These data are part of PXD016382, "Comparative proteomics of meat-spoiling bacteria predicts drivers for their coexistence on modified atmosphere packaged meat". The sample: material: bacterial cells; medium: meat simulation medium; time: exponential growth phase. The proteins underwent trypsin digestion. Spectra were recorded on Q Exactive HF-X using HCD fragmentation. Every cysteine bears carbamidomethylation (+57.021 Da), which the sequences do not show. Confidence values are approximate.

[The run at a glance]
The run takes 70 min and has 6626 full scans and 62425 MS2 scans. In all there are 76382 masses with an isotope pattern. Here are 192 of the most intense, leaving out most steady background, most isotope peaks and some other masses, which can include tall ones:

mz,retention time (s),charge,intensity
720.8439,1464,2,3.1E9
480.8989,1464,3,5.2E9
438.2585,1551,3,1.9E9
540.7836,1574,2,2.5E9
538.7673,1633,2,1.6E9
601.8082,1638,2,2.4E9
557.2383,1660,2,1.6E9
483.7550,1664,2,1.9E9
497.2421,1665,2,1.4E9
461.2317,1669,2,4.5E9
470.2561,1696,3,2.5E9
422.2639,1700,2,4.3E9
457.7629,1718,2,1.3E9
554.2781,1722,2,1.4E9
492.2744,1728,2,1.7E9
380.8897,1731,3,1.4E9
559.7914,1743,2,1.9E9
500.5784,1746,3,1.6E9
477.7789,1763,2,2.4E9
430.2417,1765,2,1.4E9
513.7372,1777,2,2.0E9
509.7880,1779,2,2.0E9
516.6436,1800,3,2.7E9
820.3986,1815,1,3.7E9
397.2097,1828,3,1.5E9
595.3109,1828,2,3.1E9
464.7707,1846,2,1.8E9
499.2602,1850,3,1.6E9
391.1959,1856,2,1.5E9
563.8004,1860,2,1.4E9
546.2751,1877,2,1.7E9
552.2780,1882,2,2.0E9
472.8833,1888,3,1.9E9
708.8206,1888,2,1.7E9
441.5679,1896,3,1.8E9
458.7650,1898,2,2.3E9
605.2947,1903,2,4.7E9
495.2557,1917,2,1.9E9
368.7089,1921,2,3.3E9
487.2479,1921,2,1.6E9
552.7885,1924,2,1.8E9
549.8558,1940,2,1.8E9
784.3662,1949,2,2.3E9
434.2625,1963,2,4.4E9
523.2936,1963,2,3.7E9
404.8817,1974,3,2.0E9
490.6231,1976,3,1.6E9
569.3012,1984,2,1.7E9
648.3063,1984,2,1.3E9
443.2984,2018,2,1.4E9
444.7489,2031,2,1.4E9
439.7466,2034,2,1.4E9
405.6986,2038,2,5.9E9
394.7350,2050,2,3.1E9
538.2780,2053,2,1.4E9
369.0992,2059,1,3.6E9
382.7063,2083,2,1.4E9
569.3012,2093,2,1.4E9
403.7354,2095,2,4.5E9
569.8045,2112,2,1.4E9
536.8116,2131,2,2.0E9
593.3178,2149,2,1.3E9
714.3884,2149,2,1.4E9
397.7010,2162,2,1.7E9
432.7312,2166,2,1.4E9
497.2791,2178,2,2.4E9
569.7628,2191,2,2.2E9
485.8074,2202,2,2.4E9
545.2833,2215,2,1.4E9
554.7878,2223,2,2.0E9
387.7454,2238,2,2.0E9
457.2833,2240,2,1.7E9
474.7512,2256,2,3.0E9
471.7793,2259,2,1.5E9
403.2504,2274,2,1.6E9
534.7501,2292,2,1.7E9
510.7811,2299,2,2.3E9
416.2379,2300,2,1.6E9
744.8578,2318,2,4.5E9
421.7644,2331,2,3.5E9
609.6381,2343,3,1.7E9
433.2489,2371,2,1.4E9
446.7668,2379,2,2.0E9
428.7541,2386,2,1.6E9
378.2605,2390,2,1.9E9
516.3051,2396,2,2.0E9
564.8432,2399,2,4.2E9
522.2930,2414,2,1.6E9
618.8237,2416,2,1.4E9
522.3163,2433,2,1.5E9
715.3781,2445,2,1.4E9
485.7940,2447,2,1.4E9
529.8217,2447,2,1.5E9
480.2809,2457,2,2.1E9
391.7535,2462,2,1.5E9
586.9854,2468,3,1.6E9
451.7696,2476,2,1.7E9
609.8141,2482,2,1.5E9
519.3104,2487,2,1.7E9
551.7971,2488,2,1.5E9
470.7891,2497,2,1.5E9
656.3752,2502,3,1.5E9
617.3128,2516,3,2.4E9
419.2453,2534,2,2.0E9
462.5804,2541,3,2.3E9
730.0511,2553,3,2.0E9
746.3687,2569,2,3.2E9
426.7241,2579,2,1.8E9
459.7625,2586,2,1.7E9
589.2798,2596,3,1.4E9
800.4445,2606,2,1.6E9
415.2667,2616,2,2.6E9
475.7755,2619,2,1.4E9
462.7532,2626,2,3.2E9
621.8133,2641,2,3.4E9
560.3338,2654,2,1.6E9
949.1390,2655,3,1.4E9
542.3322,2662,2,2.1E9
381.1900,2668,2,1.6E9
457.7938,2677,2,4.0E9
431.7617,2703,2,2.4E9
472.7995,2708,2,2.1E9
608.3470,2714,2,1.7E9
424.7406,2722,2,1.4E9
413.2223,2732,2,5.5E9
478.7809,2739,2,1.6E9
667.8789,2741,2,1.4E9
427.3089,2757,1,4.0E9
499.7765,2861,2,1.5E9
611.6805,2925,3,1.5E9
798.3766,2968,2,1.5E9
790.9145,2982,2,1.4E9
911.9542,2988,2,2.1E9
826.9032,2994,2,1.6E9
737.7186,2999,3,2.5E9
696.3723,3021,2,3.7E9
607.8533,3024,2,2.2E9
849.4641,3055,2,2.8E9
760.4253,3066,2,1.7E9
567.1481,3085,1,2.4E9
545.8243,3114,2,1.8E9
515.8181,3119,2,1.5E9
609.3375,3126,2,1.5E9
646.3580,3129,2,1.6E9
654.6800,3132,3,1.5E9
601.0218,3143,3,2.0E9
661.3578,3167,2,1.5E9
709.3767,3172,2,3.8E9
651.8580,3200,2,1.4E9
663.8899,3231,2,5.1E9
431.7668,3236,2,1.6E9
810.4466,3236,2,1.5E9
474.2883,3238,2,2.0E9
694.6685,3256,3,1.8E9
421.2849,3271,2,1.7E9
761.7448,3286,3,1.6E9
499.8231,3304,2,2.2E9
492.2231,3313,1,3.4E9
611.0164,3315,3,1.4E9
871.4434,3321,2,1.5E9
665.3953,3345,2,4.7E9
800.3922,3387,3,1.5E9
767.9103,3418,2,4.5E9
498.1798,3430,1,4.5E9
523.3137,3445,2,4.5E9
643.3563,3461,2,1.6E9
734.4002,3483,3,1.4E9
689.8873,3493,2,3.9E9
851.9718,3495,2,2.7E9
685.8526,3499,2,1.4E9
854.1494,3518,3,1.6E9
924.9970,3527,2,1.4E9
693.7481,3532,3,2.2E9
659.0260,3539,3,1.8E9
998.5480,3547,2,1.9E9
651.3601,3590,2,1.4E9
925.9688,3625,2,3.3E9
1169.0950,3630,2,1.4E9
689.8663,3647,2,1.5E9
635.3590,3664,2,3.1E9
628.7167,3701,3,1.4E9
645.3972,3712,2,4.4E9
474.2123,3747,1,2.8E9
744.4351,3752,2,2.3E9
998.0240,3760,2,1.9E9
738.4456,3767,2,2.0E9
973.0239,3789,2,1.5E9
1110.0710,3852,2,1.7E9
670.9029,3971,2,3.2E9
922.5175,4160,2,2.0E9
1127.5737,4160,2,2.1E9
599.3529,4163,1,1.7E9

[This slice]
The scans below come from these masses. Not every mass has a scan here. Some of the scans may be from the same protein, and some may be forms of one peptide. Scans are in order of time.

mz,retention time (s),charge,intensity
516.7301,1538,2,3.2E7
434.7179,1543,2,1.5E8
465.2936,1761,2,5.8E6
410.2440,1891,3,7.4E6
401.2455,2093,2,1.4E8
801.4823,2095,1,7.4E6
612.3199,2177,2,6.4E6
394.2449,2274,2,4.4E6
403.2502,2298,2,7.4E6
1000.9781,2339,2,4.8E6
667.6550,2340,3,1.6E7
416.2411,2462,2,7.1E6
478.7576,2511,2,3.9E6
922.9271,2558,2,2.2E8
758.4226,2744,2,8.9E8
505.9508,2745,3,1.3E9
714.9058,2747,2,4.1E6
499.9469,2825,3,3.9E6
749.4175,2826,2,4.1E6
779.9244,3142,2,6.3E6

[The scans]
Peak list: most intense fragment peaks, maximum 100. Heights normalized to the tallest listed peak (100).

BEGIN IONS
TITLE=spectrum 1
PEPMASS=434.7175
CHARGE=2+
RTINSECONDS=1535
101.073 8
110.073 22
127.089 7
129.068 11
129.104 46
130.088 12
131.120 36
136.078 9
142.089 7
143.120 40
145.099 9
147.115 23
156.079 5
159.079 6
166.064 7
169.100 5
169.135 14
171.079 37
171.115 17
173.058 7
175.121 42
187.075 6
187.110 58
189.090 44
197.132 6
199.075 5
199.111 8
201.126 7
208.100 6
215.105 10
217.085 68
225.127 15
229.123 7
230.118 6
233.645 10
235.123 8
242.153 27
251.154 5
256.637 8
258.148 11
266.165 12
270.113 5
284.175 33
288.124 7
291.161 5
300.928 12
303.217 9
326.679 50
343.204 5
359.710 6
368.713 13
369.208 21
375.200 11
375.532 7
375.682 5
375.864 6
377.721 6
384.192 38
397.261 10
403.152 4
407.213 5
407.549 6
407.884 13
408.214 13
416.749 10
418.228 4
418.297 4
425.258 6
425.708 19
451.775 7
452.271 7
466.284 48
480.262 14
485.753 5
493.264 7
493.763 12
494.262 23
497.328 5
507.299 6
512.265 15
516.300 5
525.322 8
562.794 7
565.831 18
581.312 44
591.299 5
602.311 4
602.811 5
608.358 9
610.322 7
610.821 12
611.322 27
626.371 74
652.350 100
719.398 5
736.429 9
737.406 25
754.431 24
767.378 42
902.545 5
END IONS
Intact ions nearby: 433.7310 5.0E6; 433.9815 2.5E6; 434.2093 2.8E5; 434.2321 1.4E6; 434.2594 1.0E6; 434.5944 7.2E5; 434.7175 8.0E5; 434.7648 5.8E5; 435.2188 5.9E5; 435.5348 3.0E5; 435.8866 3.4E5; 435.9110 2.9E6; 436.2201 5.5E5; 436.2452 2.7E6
Ranking: no peptide assigned

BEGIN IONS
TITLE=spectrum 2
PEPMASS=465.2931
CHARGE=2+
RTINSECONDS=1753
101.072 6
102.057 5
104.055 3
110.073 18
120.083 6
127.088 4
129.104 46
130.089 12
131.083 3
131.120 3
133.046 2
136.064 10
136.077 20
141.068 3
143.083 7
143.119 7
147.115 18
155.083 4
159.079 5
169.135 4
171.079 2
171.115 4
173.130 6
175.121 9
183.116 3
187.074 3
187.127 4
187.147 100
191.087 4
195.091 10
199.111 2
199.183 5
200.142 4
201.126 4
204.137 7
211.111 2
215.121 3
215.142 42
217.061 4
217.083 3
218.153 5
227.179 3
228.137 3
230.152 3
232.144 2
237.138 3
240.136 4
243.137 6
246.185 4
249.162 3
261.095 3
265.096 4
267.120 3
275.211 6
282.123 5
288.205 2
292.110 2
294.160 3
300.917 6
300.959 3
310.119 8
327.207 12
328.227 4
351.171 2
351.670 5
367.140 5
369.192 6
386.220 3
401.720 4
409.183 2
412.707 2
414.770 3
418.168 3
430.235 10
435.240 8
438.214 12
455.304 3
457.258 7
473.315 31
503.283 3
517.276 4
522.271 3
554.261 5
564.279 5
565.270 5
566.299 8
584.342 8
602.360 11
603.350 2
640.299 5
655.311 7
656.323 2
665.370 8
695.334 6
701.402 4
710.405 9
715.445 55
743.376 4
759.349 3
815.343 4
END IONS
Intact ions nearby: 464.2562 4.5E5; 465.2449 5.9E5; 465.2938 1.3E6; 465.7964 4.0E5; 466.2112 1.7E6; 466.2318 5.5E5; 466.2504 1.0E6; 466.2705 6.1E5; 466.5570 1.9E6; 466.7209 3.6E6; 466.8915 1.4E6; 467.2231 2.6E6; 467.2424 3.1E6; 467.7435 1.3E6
Ranking:
#1 TLLEPTKK (almost certain)
From: Large ribosomal subunit protein uL2 (rplB, A0AAW9JSH4)
Annotated peaks:
  187.147 a2
  715.445 y6
  129.104 y1-H2O
  215.142 b2
  473.315 y4
  147.115 y1
  327.207 int PTK
  130.089 y1-NH3
  602.360 y5
  584.342 y5-H2O
  275.211 y2
  102.057 Imm-E
  328.227 b3
  455.304 y4-H2O
  414.770 y7++

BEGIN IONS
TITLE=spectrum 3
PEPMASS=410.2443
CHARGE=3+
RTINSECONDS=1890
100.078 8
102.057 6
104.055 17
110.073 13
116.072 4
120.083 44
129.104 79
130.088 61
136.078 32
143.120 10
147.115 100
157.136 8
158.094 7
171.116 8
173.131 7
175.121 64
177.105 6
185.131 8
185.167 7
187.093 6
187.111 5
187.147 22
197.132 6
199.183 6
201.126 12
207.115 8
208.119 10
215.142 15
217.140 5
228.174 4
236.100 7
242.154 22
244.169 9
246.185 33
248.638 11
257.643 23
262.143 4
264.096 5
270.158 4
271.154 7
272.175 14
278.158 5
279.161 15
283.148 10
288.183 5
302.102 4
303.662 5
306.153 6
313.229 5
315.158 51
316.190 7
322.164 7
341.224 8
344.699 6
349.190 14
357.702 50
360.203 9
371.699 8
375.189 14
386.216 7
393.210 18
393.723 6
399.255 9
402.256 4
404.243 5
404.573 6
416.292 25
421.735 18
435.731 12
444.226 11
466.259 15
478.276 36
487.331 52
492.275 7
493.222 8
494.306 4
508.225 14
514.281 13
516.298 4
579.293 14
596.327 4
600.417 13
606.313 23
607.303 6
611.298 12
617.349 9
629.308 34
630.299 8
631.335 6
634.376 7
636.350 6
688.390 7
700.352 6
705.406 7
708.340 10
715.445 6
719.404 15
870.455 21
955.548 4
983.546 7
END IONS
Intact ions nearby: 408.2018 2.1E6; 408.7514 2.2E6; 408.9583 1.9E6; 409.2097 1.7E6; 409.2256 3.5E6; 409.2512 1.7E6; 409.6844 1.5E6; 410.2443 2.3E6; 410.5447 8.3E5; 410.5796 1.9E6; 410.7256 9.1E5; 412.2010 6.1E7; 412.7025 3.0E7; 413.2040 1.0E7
Ranking:
#1 RNKDDIAGIVK (almost certain)
From: Large ribosomal subunit protein uL2 (rplB, A0AAW9JSH4)
Annotated peaks:
  147.115 y1
  129.104 y1-H2O
  130.088 y1-NH3
  487.331 y5
  315.158 b5++
  629.308 b5
  246.185 y2
  416.292 y4
  257.643 b4++
  242.154 int IAG
  870.455 b8
  600.417 y6
  514.281 b4
  611.298 b5-H2O
  435.731 b8++
  248.638 b4-H2O++
  244.169 y5++
  399.255 b3
  371.699 b6++
  341.224 int AGIV
  271.154 b2
  983.546 b9
  492.275 b9++
  404.573 parent-NH3+++
  715.445 y7
  306.153 b5-H2O++
  404.243 parent-H2O+++
  955.548 a9
  228.174 y2-H2O

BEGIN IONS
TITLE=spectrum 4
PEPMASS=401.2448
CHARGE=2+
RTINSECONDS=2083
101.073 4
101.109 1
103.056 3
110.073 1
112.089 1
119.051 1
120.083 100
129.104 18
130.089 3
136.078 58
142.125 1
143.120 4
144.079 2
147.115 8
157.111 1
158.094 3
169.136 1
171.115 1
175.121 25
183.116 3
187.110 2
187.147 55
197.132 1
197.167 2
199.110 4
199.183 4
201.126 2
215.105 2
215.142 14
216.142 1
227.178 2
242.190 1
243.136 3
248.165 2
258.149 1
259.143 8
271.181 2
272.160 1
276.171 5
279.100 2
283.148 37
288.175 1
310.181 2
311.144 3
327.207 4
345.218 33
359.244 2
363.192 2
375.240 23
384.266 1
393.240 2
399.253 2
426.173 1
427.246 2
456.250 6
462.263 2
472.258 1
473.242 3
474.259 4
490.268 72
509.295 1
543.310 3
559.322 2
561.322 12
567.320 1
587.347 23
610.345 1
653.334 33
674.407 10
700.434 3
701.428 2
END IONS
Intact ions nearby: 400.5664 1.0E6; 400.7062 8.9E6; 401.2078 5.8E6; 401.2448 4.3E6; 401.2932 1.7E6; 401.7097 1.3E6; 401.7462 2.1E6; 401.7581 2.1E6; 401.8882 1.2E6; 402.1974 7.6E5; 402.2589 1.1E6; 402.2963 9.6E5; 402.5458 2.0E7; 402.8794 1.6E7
Against scan 2, this peptide measures about 128.10 Da lighter. Shared peaks include that scan's b2 and y1. Shifted by that mass: that scan's y4 to 345.218 (y3 here), y5 to 474.259 (y4 here), y6 to 587.347 (y5 here).
Ranking:
#1 TLLEPTK (almost certain)
From: Large ribosomal subunit protein uL2 (rplB, A0AAW9JSH4)
Annotated peaks:
  187.147 a2
  345.218 y3
  587.347 y5
  129.104 y1-H2O
  215.142 b2
  147.115 y1
  456.250 y4-H2O
  474.259 y4
  327.207 y3-H2O
  700.434 y6
  130.089 y1-NH3
  248.165 y2
  101.109 Imm-K
  197.132 b2-H2O

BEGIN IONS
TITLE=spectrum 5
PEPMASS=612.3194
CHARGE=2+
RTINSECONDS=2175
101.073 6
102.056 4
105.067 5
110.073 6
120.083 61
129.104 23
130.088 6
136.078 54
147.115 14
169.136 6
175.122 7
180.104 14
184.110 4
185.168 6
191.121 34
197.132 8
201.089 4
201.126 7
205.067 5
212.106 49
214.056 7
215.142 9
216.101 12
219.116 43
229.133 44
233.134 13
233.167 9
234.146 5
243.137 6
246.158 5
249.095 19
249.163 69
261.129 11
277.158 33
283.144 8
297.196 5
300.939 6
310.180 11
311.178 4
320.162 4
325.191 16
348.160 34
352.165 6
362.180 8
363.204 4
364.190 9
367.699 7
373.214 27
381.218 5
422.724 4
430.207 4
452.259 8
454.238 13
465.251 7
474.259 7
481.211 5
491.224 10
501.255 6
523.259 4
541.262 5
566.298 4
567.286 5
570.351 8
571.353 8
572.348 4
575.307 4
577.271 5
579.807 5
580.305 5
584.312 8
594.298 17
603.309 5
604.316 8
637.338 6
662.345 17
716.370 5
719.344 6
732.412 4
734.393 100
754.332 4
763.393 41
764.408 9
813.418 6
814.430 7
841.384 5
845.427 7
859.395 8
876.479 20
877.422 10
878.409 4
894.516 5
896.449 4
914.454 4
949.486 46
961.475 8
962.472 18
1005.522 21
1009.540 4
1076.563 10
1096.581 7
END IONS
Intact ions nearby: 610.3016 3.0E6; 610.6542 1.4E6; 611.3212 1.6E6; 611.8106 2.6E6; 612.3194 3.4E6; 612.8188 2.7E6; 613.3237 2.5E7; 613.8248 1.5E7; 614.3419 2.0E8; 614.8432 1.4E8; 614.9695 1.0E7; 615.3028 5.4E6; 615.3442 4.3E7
Ranking:
#1 FAEITSTTPEK (almost certain)
From: Large ribosomal subunit protein uL2 (rplB, A0AAW9JSH4)
Annotated peaks:
  120.083 Imm-F
  219.116 b2
  763.393 y7
  191.121 a2
  348.160 b3
  373.214 y3
  129.104 y1-H2O
  1005.522 y9
  876.479 y8
  662.345 y6
  147.115 y1
  1076.563 y10
  474.259 y4
  130.088 y1-NH3
  603.309 parent-H2O++
  102.056 Imm-E
  575.307 y5
  320.162 a3

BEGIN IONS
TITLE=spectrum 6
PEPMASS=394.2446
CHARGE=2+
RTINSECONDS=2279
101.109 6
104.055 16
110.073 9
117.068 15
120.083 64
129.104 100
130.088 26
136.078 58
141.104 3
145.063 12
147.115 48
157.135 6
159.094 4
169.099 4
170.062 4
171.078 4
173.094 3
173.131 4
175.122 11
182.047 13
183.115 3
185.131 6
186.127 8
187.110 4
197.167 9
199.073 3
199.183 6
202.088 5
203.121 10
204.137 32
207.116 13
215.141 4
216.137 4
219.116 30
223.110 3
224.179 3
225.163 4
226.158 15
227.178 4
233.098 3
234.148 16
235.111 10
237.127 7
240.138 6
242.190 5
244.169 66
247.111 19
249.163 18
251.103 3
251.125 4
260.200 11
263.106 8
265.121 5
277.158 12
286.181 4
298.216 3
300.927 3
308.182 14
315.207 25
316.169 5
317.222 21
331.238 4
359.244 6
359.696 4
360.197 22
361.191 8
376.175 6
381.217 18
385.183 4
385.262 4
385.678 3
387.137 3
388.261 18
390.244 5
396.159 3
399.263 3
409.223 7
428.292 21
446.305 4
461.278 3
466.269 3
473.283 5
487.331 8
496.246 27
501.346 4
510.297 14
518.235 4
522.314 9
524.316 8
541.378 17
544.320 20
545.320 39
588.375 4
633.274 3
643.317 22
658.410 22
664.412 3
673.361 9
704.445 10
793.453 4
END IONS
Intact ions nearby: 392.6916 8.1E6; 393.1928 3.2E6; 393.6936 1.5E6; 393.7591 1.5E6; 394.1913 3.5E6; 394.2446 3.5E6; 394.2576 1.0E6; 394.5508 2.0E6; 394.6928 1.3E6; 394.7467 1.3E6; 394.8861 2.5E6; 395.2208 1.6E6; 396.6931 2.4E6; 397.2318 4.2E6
Ranking:
#1 T[Dehydrated]YIIAPK (highly likely)
From: Large ribosomal subunit protein uL2 (rplB, A0AAW9JSH4)
Annotated peaks:
  129.104 y1-H2O
  244.169 y2
  136.078 Imm-Y
  147.115 y1
  219.116 a2
  130.088 y1-NH3
  315.207 y3
  360.197 b3
  428.292 y4
  544.320 b5
  247.111 b2
  541.378 y5
  226.158 y2-H2O
  704.445 y6
  101.109 Imm-K
  473.283 b4
  390.244 int YII
  298.216 int IIA

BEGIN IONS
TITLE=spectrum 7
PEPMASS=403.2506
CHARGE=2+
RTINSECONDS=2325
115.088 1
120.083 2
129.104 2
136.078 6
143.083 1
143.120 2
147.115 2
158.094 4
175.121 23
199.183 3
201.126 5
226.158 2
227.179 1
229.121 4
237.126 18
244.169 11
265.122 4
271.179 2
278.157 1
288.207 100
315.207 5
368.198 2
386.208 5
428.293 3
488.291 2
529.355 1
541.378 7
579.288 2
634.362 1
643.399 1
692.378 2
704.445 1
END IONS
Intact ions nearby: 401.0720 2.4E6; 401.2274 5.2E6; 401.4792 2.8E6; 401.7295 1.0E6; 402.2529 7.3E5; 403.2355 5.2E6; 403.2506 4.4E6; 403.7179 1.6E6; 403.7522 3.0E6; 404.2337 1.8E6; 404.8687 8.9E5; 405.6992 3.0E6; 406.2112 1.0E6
Against scan 6, the neutral mass is about 18.01 Da heavier. The peaks in common include that scan's y1, y2, y3, y4, y5 and y6. Shifted by that mass: that scan's b2 to 265.122.
Ranking:
#1 TYIIAPK (almost certain)
From: Large ribosomal subunit protein uL2 (rplB, A0AAW9JSH4)
Annotated peaks:
  237.126 a2
  244.169 y2
  541.378 y5
  136.078 Imm-Y
  315.207 y3
  265.122 b2
  428.293 y4
  129.104 y1-H2O
  147.115 y1
  226.158 y2-H2O
  704.445 y6

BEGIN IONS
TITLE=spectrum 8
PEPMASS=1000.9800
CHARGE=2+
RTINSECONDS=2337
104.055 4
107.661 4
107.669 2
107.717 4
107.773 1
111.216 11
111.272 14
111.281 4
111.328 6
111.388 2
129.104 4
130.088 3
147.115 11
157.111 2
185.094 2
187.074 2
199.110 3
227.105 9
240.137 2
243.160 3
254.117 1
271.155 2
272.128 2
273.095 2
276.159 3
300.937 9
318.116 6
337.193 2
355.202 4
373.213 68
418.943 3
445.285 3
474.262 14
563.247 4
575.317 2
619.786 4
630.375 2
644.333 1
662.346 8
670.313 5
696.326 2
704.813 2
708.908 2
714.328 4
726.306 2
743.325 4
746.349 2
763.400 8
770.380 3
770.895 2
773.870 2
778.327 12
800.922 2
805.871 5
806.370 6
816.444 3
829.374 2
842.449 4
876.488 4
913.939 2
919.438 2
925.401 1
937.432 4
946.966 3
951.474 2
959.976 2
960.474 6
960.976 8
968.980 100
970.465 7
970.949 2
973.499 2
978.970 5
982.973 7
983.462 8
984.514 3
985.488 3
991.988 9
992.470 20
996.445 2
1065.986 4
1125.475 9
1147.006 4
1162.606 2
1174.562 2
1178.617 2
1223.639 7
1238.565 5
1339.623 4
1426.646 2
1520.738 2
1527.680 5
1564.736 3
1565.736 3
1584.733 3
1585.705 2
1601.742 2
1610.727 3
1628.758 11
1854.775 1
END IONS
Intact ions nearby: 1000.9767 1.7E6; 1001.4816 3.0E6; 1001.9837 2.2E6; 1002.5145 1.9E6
Compared with scan 5, this peptide measures about 777.32 Da heavier. Recurring here: that scan's y1, y3, y4, y5, y6, y7 and y8. Shifted by that mass: that scan's b3 to 1125.475 (b10 here).
Ranking:
#1 RNM[Oxidation]TGSDFAEITSTTPEK (almost certain)
From: Large ribosomal subunit protein uL2 (rplB, A0AAW9JSH4)
Annotated peaks:
  968.980 parent-CH4SO++
  373.213 y3
  992.470 parent-NH3++
  474.262 y4
  778.327 b7
  1628.758 b15
  147.115 y1
  1125.475 b10
  763.400 y7
  662.346 y6
  1223.639 y11
  806.370 b15-NH3++
  670.313 b12++
  1238.565 b11
  805.871 b15-H2O++
  355.202 y3-H2O
  1339.623 b12
  129.104 y1-H2O
  619.786 b11++
  563.247 b10++
  714.328 b7-CH4SO
  876.488 y8
  104.055 Imm-M
  130.088 y1-NH3
  1565.736 b15-CH4SO M+1
  276.159 y2
  1610.727 b15-H2O
  1564.736 b15-CH4SO
  243.160 a2
  1426.646 b13
  575.317 y5
  1174.562 b11-CH4SO
  271.155 b2
  644.333 y6-H2O
  925.401 b8

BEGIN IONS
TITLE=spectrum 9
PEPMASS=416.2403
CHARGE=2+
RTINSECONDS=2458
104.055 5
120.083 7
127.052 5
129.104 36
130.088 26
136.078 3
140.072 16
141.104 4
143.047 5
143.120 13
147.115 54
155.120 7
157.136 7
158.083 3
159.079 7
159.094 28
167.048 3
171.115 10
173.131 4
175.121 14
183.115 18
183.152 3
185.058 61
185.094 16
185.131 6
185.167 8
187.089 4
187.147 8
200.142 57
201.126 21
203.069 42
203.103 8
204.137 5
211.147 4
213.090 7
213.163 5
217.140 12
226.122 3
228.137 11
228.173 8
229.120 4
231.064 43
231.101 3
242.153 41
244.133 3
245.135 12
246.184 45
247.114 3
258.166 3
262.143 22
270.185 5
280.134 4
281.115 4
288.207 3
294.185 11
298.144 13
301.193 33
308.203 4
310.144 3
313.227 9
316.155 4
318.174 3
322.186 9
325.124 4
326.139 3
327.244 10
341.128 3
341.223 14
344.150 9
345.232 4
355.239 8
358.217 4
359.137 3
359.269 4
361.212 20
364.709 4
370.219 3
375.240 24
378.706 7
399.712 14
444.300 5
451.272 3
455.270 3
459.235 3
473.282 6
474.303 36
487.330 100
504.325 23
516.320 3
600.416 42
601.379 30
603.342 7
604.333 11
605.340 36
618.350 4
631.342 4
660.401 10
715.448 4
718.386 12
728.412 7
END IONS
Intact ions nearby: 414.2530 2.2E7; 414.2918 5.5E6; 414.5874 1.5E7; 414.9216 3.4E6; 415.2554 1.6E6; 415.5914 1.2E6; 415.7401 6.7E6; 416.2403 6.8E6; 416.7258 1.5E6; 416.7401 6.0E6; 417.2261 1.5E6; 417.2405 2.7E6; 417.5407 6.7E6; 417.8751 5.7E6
Ranking:
#1 DDIAGIVK picked at isotope +1 (almost certain)
From: Large ribosomal subunit protein uL2 (rplB, A0AAW9JSH4)
Annotated peaks:
  487.330 y5
  147.115 y1
  246.184 y2
  231.064 b2
  203.069 a2
  600.416 y6
  242.153 int IAG
  129.104 y1-H2O
  130.088 y1-NH3
  341.223 int AGIV
  344.150 b3
  228.173 y2-H2O
  355.239 int IAGI
  270.185 int GIV
  359.269 y3
  715.448 y7
  316.155 a3
  326.139 b3-H2O

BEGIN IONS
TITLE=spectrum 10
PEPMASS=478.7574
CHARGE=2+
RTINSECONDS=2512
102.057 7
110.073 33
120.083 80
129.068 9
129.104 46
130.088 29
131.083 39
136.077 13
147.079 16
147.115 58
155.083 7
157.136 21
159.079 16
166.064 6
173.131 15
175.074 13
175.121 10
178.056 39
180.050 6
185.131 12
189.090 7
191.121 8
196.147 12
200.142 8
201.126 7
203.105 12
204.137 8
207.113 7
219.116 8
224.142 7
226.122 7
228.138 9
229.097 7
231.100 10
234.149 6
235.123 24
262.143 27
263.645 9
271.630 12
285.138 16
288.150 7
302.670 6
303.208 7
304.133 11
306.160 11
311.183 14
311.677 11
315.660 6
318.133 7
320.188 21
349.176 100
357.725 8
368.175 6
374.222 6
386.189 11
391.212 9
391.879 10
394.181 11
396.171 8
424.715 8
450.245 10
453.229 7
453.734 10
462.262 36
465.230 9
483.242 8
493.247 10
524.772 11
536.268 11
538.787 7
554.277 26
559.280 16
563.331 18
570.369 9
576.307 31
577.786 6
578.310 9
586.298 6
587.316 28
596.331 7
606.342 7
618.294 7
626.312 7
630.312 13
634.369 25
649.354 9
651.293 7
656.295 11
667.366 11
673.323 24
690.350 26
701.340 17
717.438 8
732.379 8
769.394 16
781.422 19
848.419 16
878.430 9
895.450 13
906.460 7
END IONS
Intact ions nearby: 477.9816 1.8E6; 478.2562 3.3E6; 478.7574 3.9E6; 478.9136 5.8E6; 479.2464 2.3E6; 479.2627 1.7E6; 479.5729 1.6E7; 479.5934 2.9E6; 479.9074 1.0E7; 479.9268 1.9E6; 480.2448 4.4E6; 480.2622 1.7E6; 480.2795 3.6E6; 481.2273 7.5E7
Ranking:
#1 SSFAIM[Oxidation]VGK picked at isotope +1 (highly likely)
From: Lipid II isoglutaminyl synthase (glutamine-hydrolyzing) subunit MurT (murT, A0AAW9K1L7)
Annotated peaks:
  120.083 Imm-F
  147.115 y1
  129.104 y1-H2O
  130.088 y1-NH3
  634.369 y6
  563.331 y5
  147.079 a2
  175.074 b2
  304.133 b3-H2O
  450.245 y4
  570.369 y6-CH4SO
  204.137 y2
  717.438 y7-CH4SO
  303.208 y3
Probably co-isolated: SATESLFAHVCSK [z=3] - b2 159.079, y2 234.149, y3 394.181, y4 493.247, y5 630.312, y7 848.419

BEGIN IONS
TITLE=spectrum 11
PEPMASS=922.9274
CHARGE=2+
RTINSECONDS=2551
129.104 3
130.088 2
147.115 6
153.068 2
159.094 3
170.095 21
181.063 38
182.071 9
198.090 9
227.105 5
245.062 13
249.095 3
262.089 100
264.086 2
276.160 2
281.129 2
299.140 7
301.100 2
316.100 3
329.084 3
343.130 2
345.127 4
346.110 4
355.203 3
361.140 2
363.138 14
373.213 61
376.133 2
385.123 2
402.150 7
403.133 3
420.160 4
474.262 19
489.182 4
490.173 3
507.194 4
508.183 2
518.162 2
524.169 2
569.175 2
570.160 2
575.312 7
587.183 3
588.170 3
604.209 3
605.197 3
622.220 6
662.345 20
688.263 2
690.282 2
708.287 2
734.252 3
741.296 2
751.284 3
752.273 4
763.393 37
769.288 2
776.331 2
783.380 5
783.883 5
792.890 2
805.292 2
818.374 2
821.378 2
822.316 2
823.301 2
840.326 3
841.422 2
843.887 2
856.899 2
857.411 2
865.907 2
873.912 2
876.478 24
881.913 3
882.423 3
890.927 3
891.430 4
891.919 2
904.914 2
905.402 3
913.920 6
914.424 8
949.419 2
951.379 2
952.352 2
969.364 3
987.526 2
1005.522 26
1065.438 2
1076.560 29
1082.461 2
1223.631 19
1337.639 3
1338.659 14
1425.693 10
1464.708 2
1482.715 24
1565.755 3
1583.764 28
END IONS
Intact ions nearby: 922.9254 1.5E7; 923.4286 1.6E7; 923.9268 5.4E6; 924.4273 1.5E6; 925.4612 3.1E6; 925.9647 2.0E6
Relative to scan 8, this peptide measures about 156.11 Da lighter. Recurring here: scan 8's y2, y3, y4, y5, y6, y7, y8 and y11. Moved by the same mass: that scan's b7 to 622.220 (b6 here), b8 to 769.288 (b7 here), b11 to 1082.461 (b10 here).
Ranking:
#1 NM[Oxidation]TGSDFAEITSTTPEK (almost certain)
From: Large ribosomal subunit protein uL2 (rplB, A0AAW9JSH4)
Annotated peaks:
  262.089 b2
  373.213 y3
  763.393 y7
  1076.560 y10
  1583.764 y15
  1005.522 y9
  876.478 y8
  1482.715 y14
  662.345 y6
  1223.631 y11
  474.262 y4
  363.138 b3
  1338.659 y12
  245.062 b2-NH3
  1425.693 y13
  198.090 b2-CH4SO
  914.424 parent-H2O++ M+1
  575.312 y5
  299.140 b3-CH4SO
  402.150 b4-H2O
  147.115 y1
  622.220 b6
  913.920 parent-H2O++
  783.883 y15-H2O++ M+1
  227.105 int PE
  783.380 y15-H2O++
  420.160 b4
  507.194 b5
  891.430 parent-CH4SO++ M+1
  346.110 b3-NH3
  345.127 b3-H2O
  489.182 b5-H2O
  604.209 b6-H2O
  355.203 y3-H2O
  751.284 b7-H2O
  890.927 parent-CH4SO++
  605.197 b6-NH3
  1565.755 y15-H2O
  403.133 b4-NH3
  129.104 y1-H2O
  249.095 int M[Oxidation]T
  840.326 b8
  823.301 b8-NH3
  1082.461 b10
  952.352 b9-NH3
  741.296 a7
  769.288 b7
  276.160 y2
  822.316 b8-H2O
  1464.708 y14-H2O
  130.088 y1-NH3
  361.140 int TGSD
  865.907 y16++
  1065.438 b10-NH3
  856.899 y16-H2O++
  776.331 b8-CH4SO

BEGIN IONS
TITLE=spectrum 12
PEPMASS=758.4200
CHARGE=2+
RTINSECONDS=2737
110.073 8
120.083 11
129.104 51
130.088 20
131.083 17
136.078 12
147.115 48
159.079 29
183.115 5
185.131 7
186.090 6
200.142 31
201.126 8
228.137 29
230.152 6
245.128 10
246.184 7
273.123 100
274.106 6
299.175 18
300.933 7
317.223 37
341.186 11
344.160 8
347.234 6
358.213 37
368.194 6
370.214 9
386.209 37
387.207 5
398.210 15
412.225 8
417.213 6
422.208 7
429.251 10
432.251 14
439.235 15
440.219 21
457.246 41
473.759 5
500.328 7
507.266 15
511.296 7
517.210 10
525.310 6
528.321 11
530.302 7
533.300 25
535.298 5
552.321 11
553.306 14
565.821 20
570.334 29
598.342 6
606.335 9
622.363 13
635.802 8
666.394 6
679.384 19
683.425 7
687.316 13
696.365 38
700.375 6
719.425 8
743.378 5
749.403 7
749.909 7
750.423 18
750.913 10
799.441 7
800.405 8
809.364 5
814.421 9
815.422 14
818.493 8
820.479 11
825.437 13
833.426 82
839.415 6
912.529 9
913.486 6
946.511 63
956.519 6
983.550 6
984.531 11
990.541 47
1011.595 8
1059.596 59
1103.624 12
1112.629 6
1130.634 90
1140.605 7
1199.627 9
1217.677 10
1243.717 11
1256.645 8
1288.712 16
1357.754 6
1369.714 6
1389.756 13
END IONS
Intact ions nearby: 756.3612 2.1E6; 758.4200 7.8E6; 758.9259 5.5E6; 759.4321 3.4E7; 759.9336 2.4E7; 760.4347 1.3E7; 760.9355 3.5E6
Ranking:
#1 SANIALIHYTDGIK (almost certain)
From: Large ribosomal subunit protein uL2 (rplB, A0AAW9JSH4)
Annotated peaks:
  273.123 b3
  1130.634 y10
  833.426 y7
  946.511 y8
  1059.596 y9
  129.104 y1-H2O
  147.115 y1
  457.246 b5
  696.365 y6
  386.209 b4
  317.223 y3
  358.213 a4
  200.142 int NI-CO
  159.079 b2
  228.137 int NI
  570.334 b6
  533.300 y5
  440.219 b5-NH3
  130.088 y1-NH3
  565.821 y10++
  679.384 y12++
  299.175 int ANI
  131.083 a2
  439.235 b5-H2O
  815.422 y7-H2O
  553.306 b6-NH3
  432.251 y4
  622.363 y11++
  136.078 Imm-Y
  820.479 b8
  552.321 b6-H2O
  1243.717 y11
  517.210 int HYTD
  429.251 a5
  245.128 a3
  1199.627 b11
  370.214 int ANIA
  1256.645 b12
  110.073 Imm-H
  749.909 parent-NH3++
  185.131 int IA
  530.302 y9++
  186.090 int AN
  1112.629 y10-H2O
  274.106 int TDG
  983.550 b9
  417.213 y7++
  1357.754 y12
  368.194 b4-H2O
  666.394 b7-NH3
  473.759 y8++

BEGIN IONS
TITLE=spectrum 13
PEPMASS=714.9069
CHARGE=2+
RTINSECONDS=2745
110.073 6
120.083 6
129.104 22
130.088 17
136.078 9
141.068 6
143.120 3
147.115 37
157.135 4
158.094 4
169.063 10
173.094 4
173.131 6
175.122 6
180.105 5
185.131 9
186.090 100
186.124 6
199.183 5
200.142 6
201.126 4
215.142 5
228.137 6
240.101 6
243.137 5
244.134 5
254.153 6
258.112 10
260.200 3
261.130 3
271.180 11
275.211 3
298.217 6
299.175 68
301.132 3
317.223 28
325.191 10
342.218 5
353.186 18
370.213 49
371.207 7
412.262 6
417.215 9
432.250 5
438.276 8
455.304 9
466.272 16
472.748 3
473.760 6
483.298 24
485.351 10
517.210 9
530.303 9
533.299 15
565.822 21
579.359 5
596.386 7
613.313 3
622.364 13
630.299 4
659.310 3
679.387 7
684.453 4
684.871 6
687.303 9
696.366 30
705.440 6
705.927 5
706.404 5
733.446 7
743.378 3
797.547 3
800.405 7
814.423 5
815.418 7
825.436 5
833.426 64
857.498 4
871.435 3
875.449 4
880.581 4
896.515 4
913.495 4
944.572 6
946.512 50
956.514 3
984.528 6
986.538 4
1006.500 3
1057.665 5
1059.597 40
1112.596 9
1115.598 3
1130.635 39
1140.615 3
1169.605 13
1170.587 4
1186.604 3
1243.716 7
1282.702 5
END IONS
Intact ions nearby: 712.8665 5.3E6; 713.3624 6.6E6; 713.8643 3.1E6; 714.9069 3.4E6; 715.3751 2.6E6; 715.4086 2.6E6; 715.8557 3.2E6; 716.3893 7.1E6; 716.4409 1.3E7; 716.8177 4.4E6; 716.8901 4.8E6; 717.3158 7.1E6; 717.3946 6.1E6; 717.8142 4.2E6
Relative to scan 12, this peptide measures about 87.03 Da lighter. The peaks in common include scan 12's y8++, y9, y9++, y10, y10++, y11, y11++ and y12++. Moved by the same mass: that scan's b4 to 299.175 (b3 here), b5 to 370.213 (b4 here), b6 to 483.298 (b5 here), b8 to 733.446 (b7 here), b9 to 896.515 (b8 here).
Ranking:
#1 ANIALIHYTDGIK (almost certain)
From: Large ribosomal subunit protein uL2 (rplB, A0AAW9JSH4)
Annotated peaks:
  186.090 b2
  299.175 b3
  833.426 y7
  946.512 y8
  370.213 b4
  1059.597 y9
  1130.635 y10
  147.115 y1
  696.366 y6
  317.223 y3
  483.298 b5
  129.104 y1-H2O
  565.822 y10++
  353.186 b4-NH3
  130.088 y1-NH3
  466.272 b5-NH3
  533.299 y5
  622.364 y11++
  1169.605 b11
  271.180 a3
  169.063 b2-NH3
  517.210 int HYTD
  1112.596 b10
  530.303 y9++
  455.304 a5
  417.215 y7++
  185.131 int IA
  136.078 Imm-Y
  679.387 y12++
  596.386 b6
  815.418 y7-H2O
  1243.716 y11
  733.446 b7
  298.217 int IAL
  228.137 int NI
  110.073 Imm-H
  200.142 int NI-CO
  473.760 y8++
  412.262 int NIAL
  432.250 y4
  579.359 b6-NH3
  342.218 a4
  1282.702 b12
  157.135 int IA-CO
  896.515 b8
  158.094 a2
  301.132 int HY
  260.200 y2

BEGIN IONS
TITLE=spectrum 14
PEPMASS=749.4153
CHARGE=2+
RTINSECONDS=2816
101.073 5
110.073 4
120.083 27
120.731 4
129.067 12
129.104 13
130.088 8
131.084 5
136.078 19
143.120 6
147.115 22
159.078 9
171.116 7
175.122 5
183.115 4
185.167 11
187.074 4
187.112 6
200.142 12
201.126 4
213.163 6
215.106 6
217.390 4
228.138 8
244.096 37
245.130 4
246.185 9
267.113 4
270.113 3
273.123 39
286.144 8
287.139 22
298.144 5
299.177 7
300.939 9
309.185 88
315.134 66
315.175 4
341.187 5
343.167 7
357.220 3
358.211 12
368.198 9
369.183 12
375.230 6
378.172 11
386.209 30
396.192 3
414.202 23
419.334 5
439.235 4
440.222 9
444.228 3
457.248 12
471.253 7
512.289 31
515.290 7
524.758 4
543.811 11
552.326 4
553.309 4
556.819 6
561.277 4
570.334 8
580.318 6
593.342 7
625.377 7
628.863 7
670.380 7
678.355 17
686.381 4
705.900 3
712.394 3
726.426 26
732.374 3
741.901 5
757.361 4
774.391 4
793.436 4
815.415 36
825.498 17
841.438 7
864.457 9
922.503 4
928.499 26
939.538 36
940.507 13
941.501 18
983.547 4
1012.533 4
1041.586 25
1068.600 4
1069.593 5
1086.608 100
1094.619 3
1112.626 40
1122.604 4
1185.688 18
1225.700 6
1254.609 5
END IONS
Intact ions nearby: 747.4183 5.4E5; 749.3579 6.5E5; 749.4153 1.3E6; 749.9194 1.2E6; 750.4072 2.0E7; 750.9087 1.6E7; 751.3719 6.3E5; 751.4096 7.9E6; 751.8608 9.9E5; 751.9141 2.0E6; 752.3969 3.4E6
Ranking:
#1 SANIALIHYTD[Dehydrated]GIK (about even)
#2 SANIALIHYT[Dehydrated]DGIK (about even)
From: Large ribosomal subunit protein uL2 (rplB, A0AAW9JSH4)
Annotated peaks (first sequence):
  1112.626 y10
  273.123 b3
  815.415 y7
  512.289 y9-H2O++
  386.209 b4
  928.499 y8
  1041.586 y9
  147.115 y1
  136.078 Imm-Y
  678.355 y6
  129.104 y1-H2O
  369.183 b4-NH3
  457.248 b5
  358.211 a4
  159.078 b2
  368.198 b4-H2O
  440.222 b5-NH3
  570.334 b6
  130.088 y1-NH3
  515.290 y5
  670.380 y12++
  299.177 int ANI
  1225.700 y11
  556.819 y10++
  131.084 a2
  553.309 b6-NH3
  245.130 a3
  552.326 b6-H2O
  983.547 b9
  439.235 b5-H2O
  110.073 Imm-H
  705.900 y13++
  1094.619 y10-H2O

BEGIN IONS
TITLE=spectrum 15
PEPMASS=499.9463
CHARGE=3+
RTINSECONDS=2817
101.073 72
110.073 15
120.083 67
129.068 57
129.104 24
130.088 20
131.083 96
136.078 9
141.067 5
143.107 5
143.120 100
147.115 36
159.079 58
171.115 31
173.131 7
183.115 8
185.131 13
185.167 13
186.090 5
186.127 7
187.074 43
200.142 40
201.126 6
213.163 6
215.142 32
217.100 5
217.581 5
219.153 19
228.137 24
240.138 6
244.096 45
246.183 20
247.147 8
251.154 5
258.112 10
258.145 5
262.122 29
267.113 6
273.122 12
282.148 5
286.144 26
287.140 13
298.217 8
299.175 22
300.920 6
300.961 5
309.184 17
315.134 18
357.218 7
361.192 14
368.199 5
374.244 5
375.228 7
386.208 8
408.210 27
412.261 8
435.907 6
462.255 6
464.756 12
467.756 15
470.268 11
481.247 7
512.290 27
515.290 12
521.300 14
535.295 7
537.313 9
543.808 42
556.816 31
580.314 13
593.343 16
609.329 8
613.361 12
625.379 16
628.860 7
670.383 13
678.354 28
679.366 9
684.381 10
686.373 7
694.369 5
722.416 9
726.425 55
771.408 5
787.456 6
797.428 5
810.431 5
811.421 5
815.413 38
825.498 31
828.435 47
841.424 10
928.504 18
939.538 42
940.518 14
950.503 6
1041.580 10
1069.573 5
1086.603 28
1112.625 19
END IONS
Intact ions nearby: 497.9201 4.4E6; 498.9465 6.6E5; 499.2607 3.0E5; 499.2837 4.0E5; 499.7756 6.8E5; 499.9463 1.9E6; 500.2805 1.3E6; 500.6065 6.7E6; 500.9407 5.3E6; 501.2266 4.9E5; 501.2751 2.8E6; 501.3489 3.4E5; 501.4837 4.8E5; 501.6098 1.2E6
Ranking:
#1 SANIALIHYTD[Dehydrated]GIK (about even)
#2 SANIALIHYT[Dehydrated]DGIK (about even)
From: Large ribosomal subunit protein uL2 (rplB, A0AAW9JSH4)
Annotated peaks (first sequence):
  131.083 a2
  159.079 b2
  815.413 y7
  147.115 y1
  556.816 y10++
  678.354 y6
  408.210 y7++
  512.290 y9-H2O++
  129.104 y1-H2O
  299.175 int ANI
  130.088 y1-NH3
  1112.625 y10
  928.504 y8
  110.073 Imm-H
  521.300 y9++
  670.383 y12++
  613.361 y11++
  273.122 b3
  515.290 y5
  464.756 y8++
  1041.580 y9
  136.078 Imm-Y
  386.208 b4
  298.217 int IAL
  412.261 int NIAL
  368.199 b4-H2O
  258.145 y5++
  141.067 b2-H2O

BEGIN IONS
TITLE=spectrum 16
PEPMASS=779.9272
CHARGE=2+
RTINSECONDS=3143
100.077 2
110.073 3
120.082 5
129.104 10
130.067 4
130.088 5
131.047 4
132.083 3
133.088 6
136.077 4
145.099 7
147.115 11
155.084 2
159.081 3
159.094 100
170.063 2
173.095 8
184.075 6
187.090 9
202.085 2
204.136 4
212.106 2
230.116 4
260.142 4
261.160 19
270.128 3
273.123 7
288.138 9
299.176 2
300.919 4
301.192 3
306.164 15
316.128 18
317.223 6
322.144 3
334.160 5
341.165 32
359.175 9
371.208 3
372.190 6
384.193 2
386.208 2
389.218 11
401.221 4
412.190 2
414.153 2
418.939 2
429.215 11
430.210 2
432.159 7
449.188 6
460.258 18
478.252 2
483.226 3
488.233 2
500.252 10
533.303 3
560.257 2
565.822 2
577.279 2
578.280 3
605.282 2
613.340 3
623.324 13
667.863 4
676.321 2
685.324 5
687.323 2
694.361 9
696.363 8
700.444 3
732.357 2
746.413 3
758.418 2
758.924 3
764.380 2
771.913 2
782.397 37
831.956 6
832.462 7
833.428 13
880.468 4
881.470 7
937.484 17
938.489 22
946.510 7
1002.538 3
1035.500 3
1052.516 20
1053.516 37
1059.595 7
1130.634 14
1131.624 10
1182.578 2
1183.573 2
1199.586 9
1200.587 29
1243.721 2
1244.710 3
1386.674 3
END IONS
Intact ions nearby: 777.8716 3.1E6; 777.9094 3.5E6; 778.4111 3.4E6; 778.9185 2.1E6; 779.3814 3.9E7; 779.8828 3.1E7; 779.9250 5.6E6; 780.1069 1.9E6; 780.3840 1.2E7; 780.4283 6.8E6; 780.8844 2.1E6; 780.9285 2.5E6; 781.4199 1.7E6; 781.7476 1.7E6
Against scan 12, the neutral mass is about 43.01 Da heavier. Shared peaks include that scan's y5, y6, y7, y8, y9, y10, y10++ and y11. Moved by the same mass: that scan's b3 to 316.128, b4 to 429.215, b5 to 500.252, b6 to 613.340.
Ranking:
#1 [Carbamyl]-SANIALIHYTDGIK (highly likely)
From: Large ribosomal subunit protein uL2 (rplB, A0AAW9JSH4)
Annotated peaks:
  316.128 b3
  1130.634 y10
  833.428 y7
  429.215 b4
  147.115 y1
  500.252 b5
  129.104 y1-H2O
  288.138 a3
  696.363 y6
  946.510 y8
  1059.595 y9
  184.075 b2-H2O
  317.223 y3
  130.088 y1-NH3
  401.221 a4
  136.077 Imm-Y
  131.047 b1
  533.303 y5
  110.073 Imm-H
  483.226 b5-NH3
  613.340 b6
  202.085 b2
  565.822 y10++
  1243.721 y11
  412.190 b4-NH3

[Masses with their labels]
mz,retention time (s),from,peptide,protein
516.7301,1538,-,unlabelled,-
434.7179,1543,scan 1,unlabelled,-
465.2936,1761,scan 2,TLLEPTKK,rplB
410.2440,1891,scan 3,RNKDDIAGIVK,rplB
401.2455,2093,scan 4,TLLEPTK,rplB
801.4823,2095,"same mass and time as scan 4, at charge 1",TLLEPTK,rplB
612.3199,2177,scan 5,FAEITSTTPEK,rplB
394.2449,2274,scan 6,T[Dehydrated]YIIAPK,rplB
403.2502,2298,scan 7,TYIIAPK,rplB
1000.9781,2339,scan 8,RNM[Oxidation]TGSDFAEITSTTPEK,rplB
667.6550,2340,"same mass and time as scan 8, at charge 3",RNM[Oxidation]TGSDFAEITSTTPEK,rplB
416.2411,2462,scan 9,DDIAGIVK picked at isotope +1,rplB
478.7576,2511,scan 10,SSFAIM[Oxidation]VGK picked at isotope +1,murT
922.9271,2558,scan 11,NM[Oxidation]TGSDFAEITSTTPEK,rplB
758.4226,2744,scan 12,SANIALIHYTDGIK,rplB
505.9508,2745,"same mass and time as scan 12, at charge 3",SANIALIHYTDGIK,rplB
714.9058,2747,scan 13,ANIALIHYTDGIK,rplB
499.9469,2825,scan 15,SANIALIHYTD[Dehydrated]GIK (site uncertain),rplB
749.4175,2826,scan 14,SANIALIHYTD[Dehydrated]GIK (site uncertain),rplB
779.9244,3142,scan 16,[Carbamyl]-SANIALIHYTDGIK,rplB

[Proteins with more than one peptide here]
- Scans 2, 3, 4, 5, 6, 7, 8, 9, 11, 12, 13, 14, 15 and 16: 10 peptides of Large ribosomal subunit protein uL2 (rplB, A0AAW9JSH4). These scans cover residues 14-39, 69-79 and 88-108 of its 277 residues.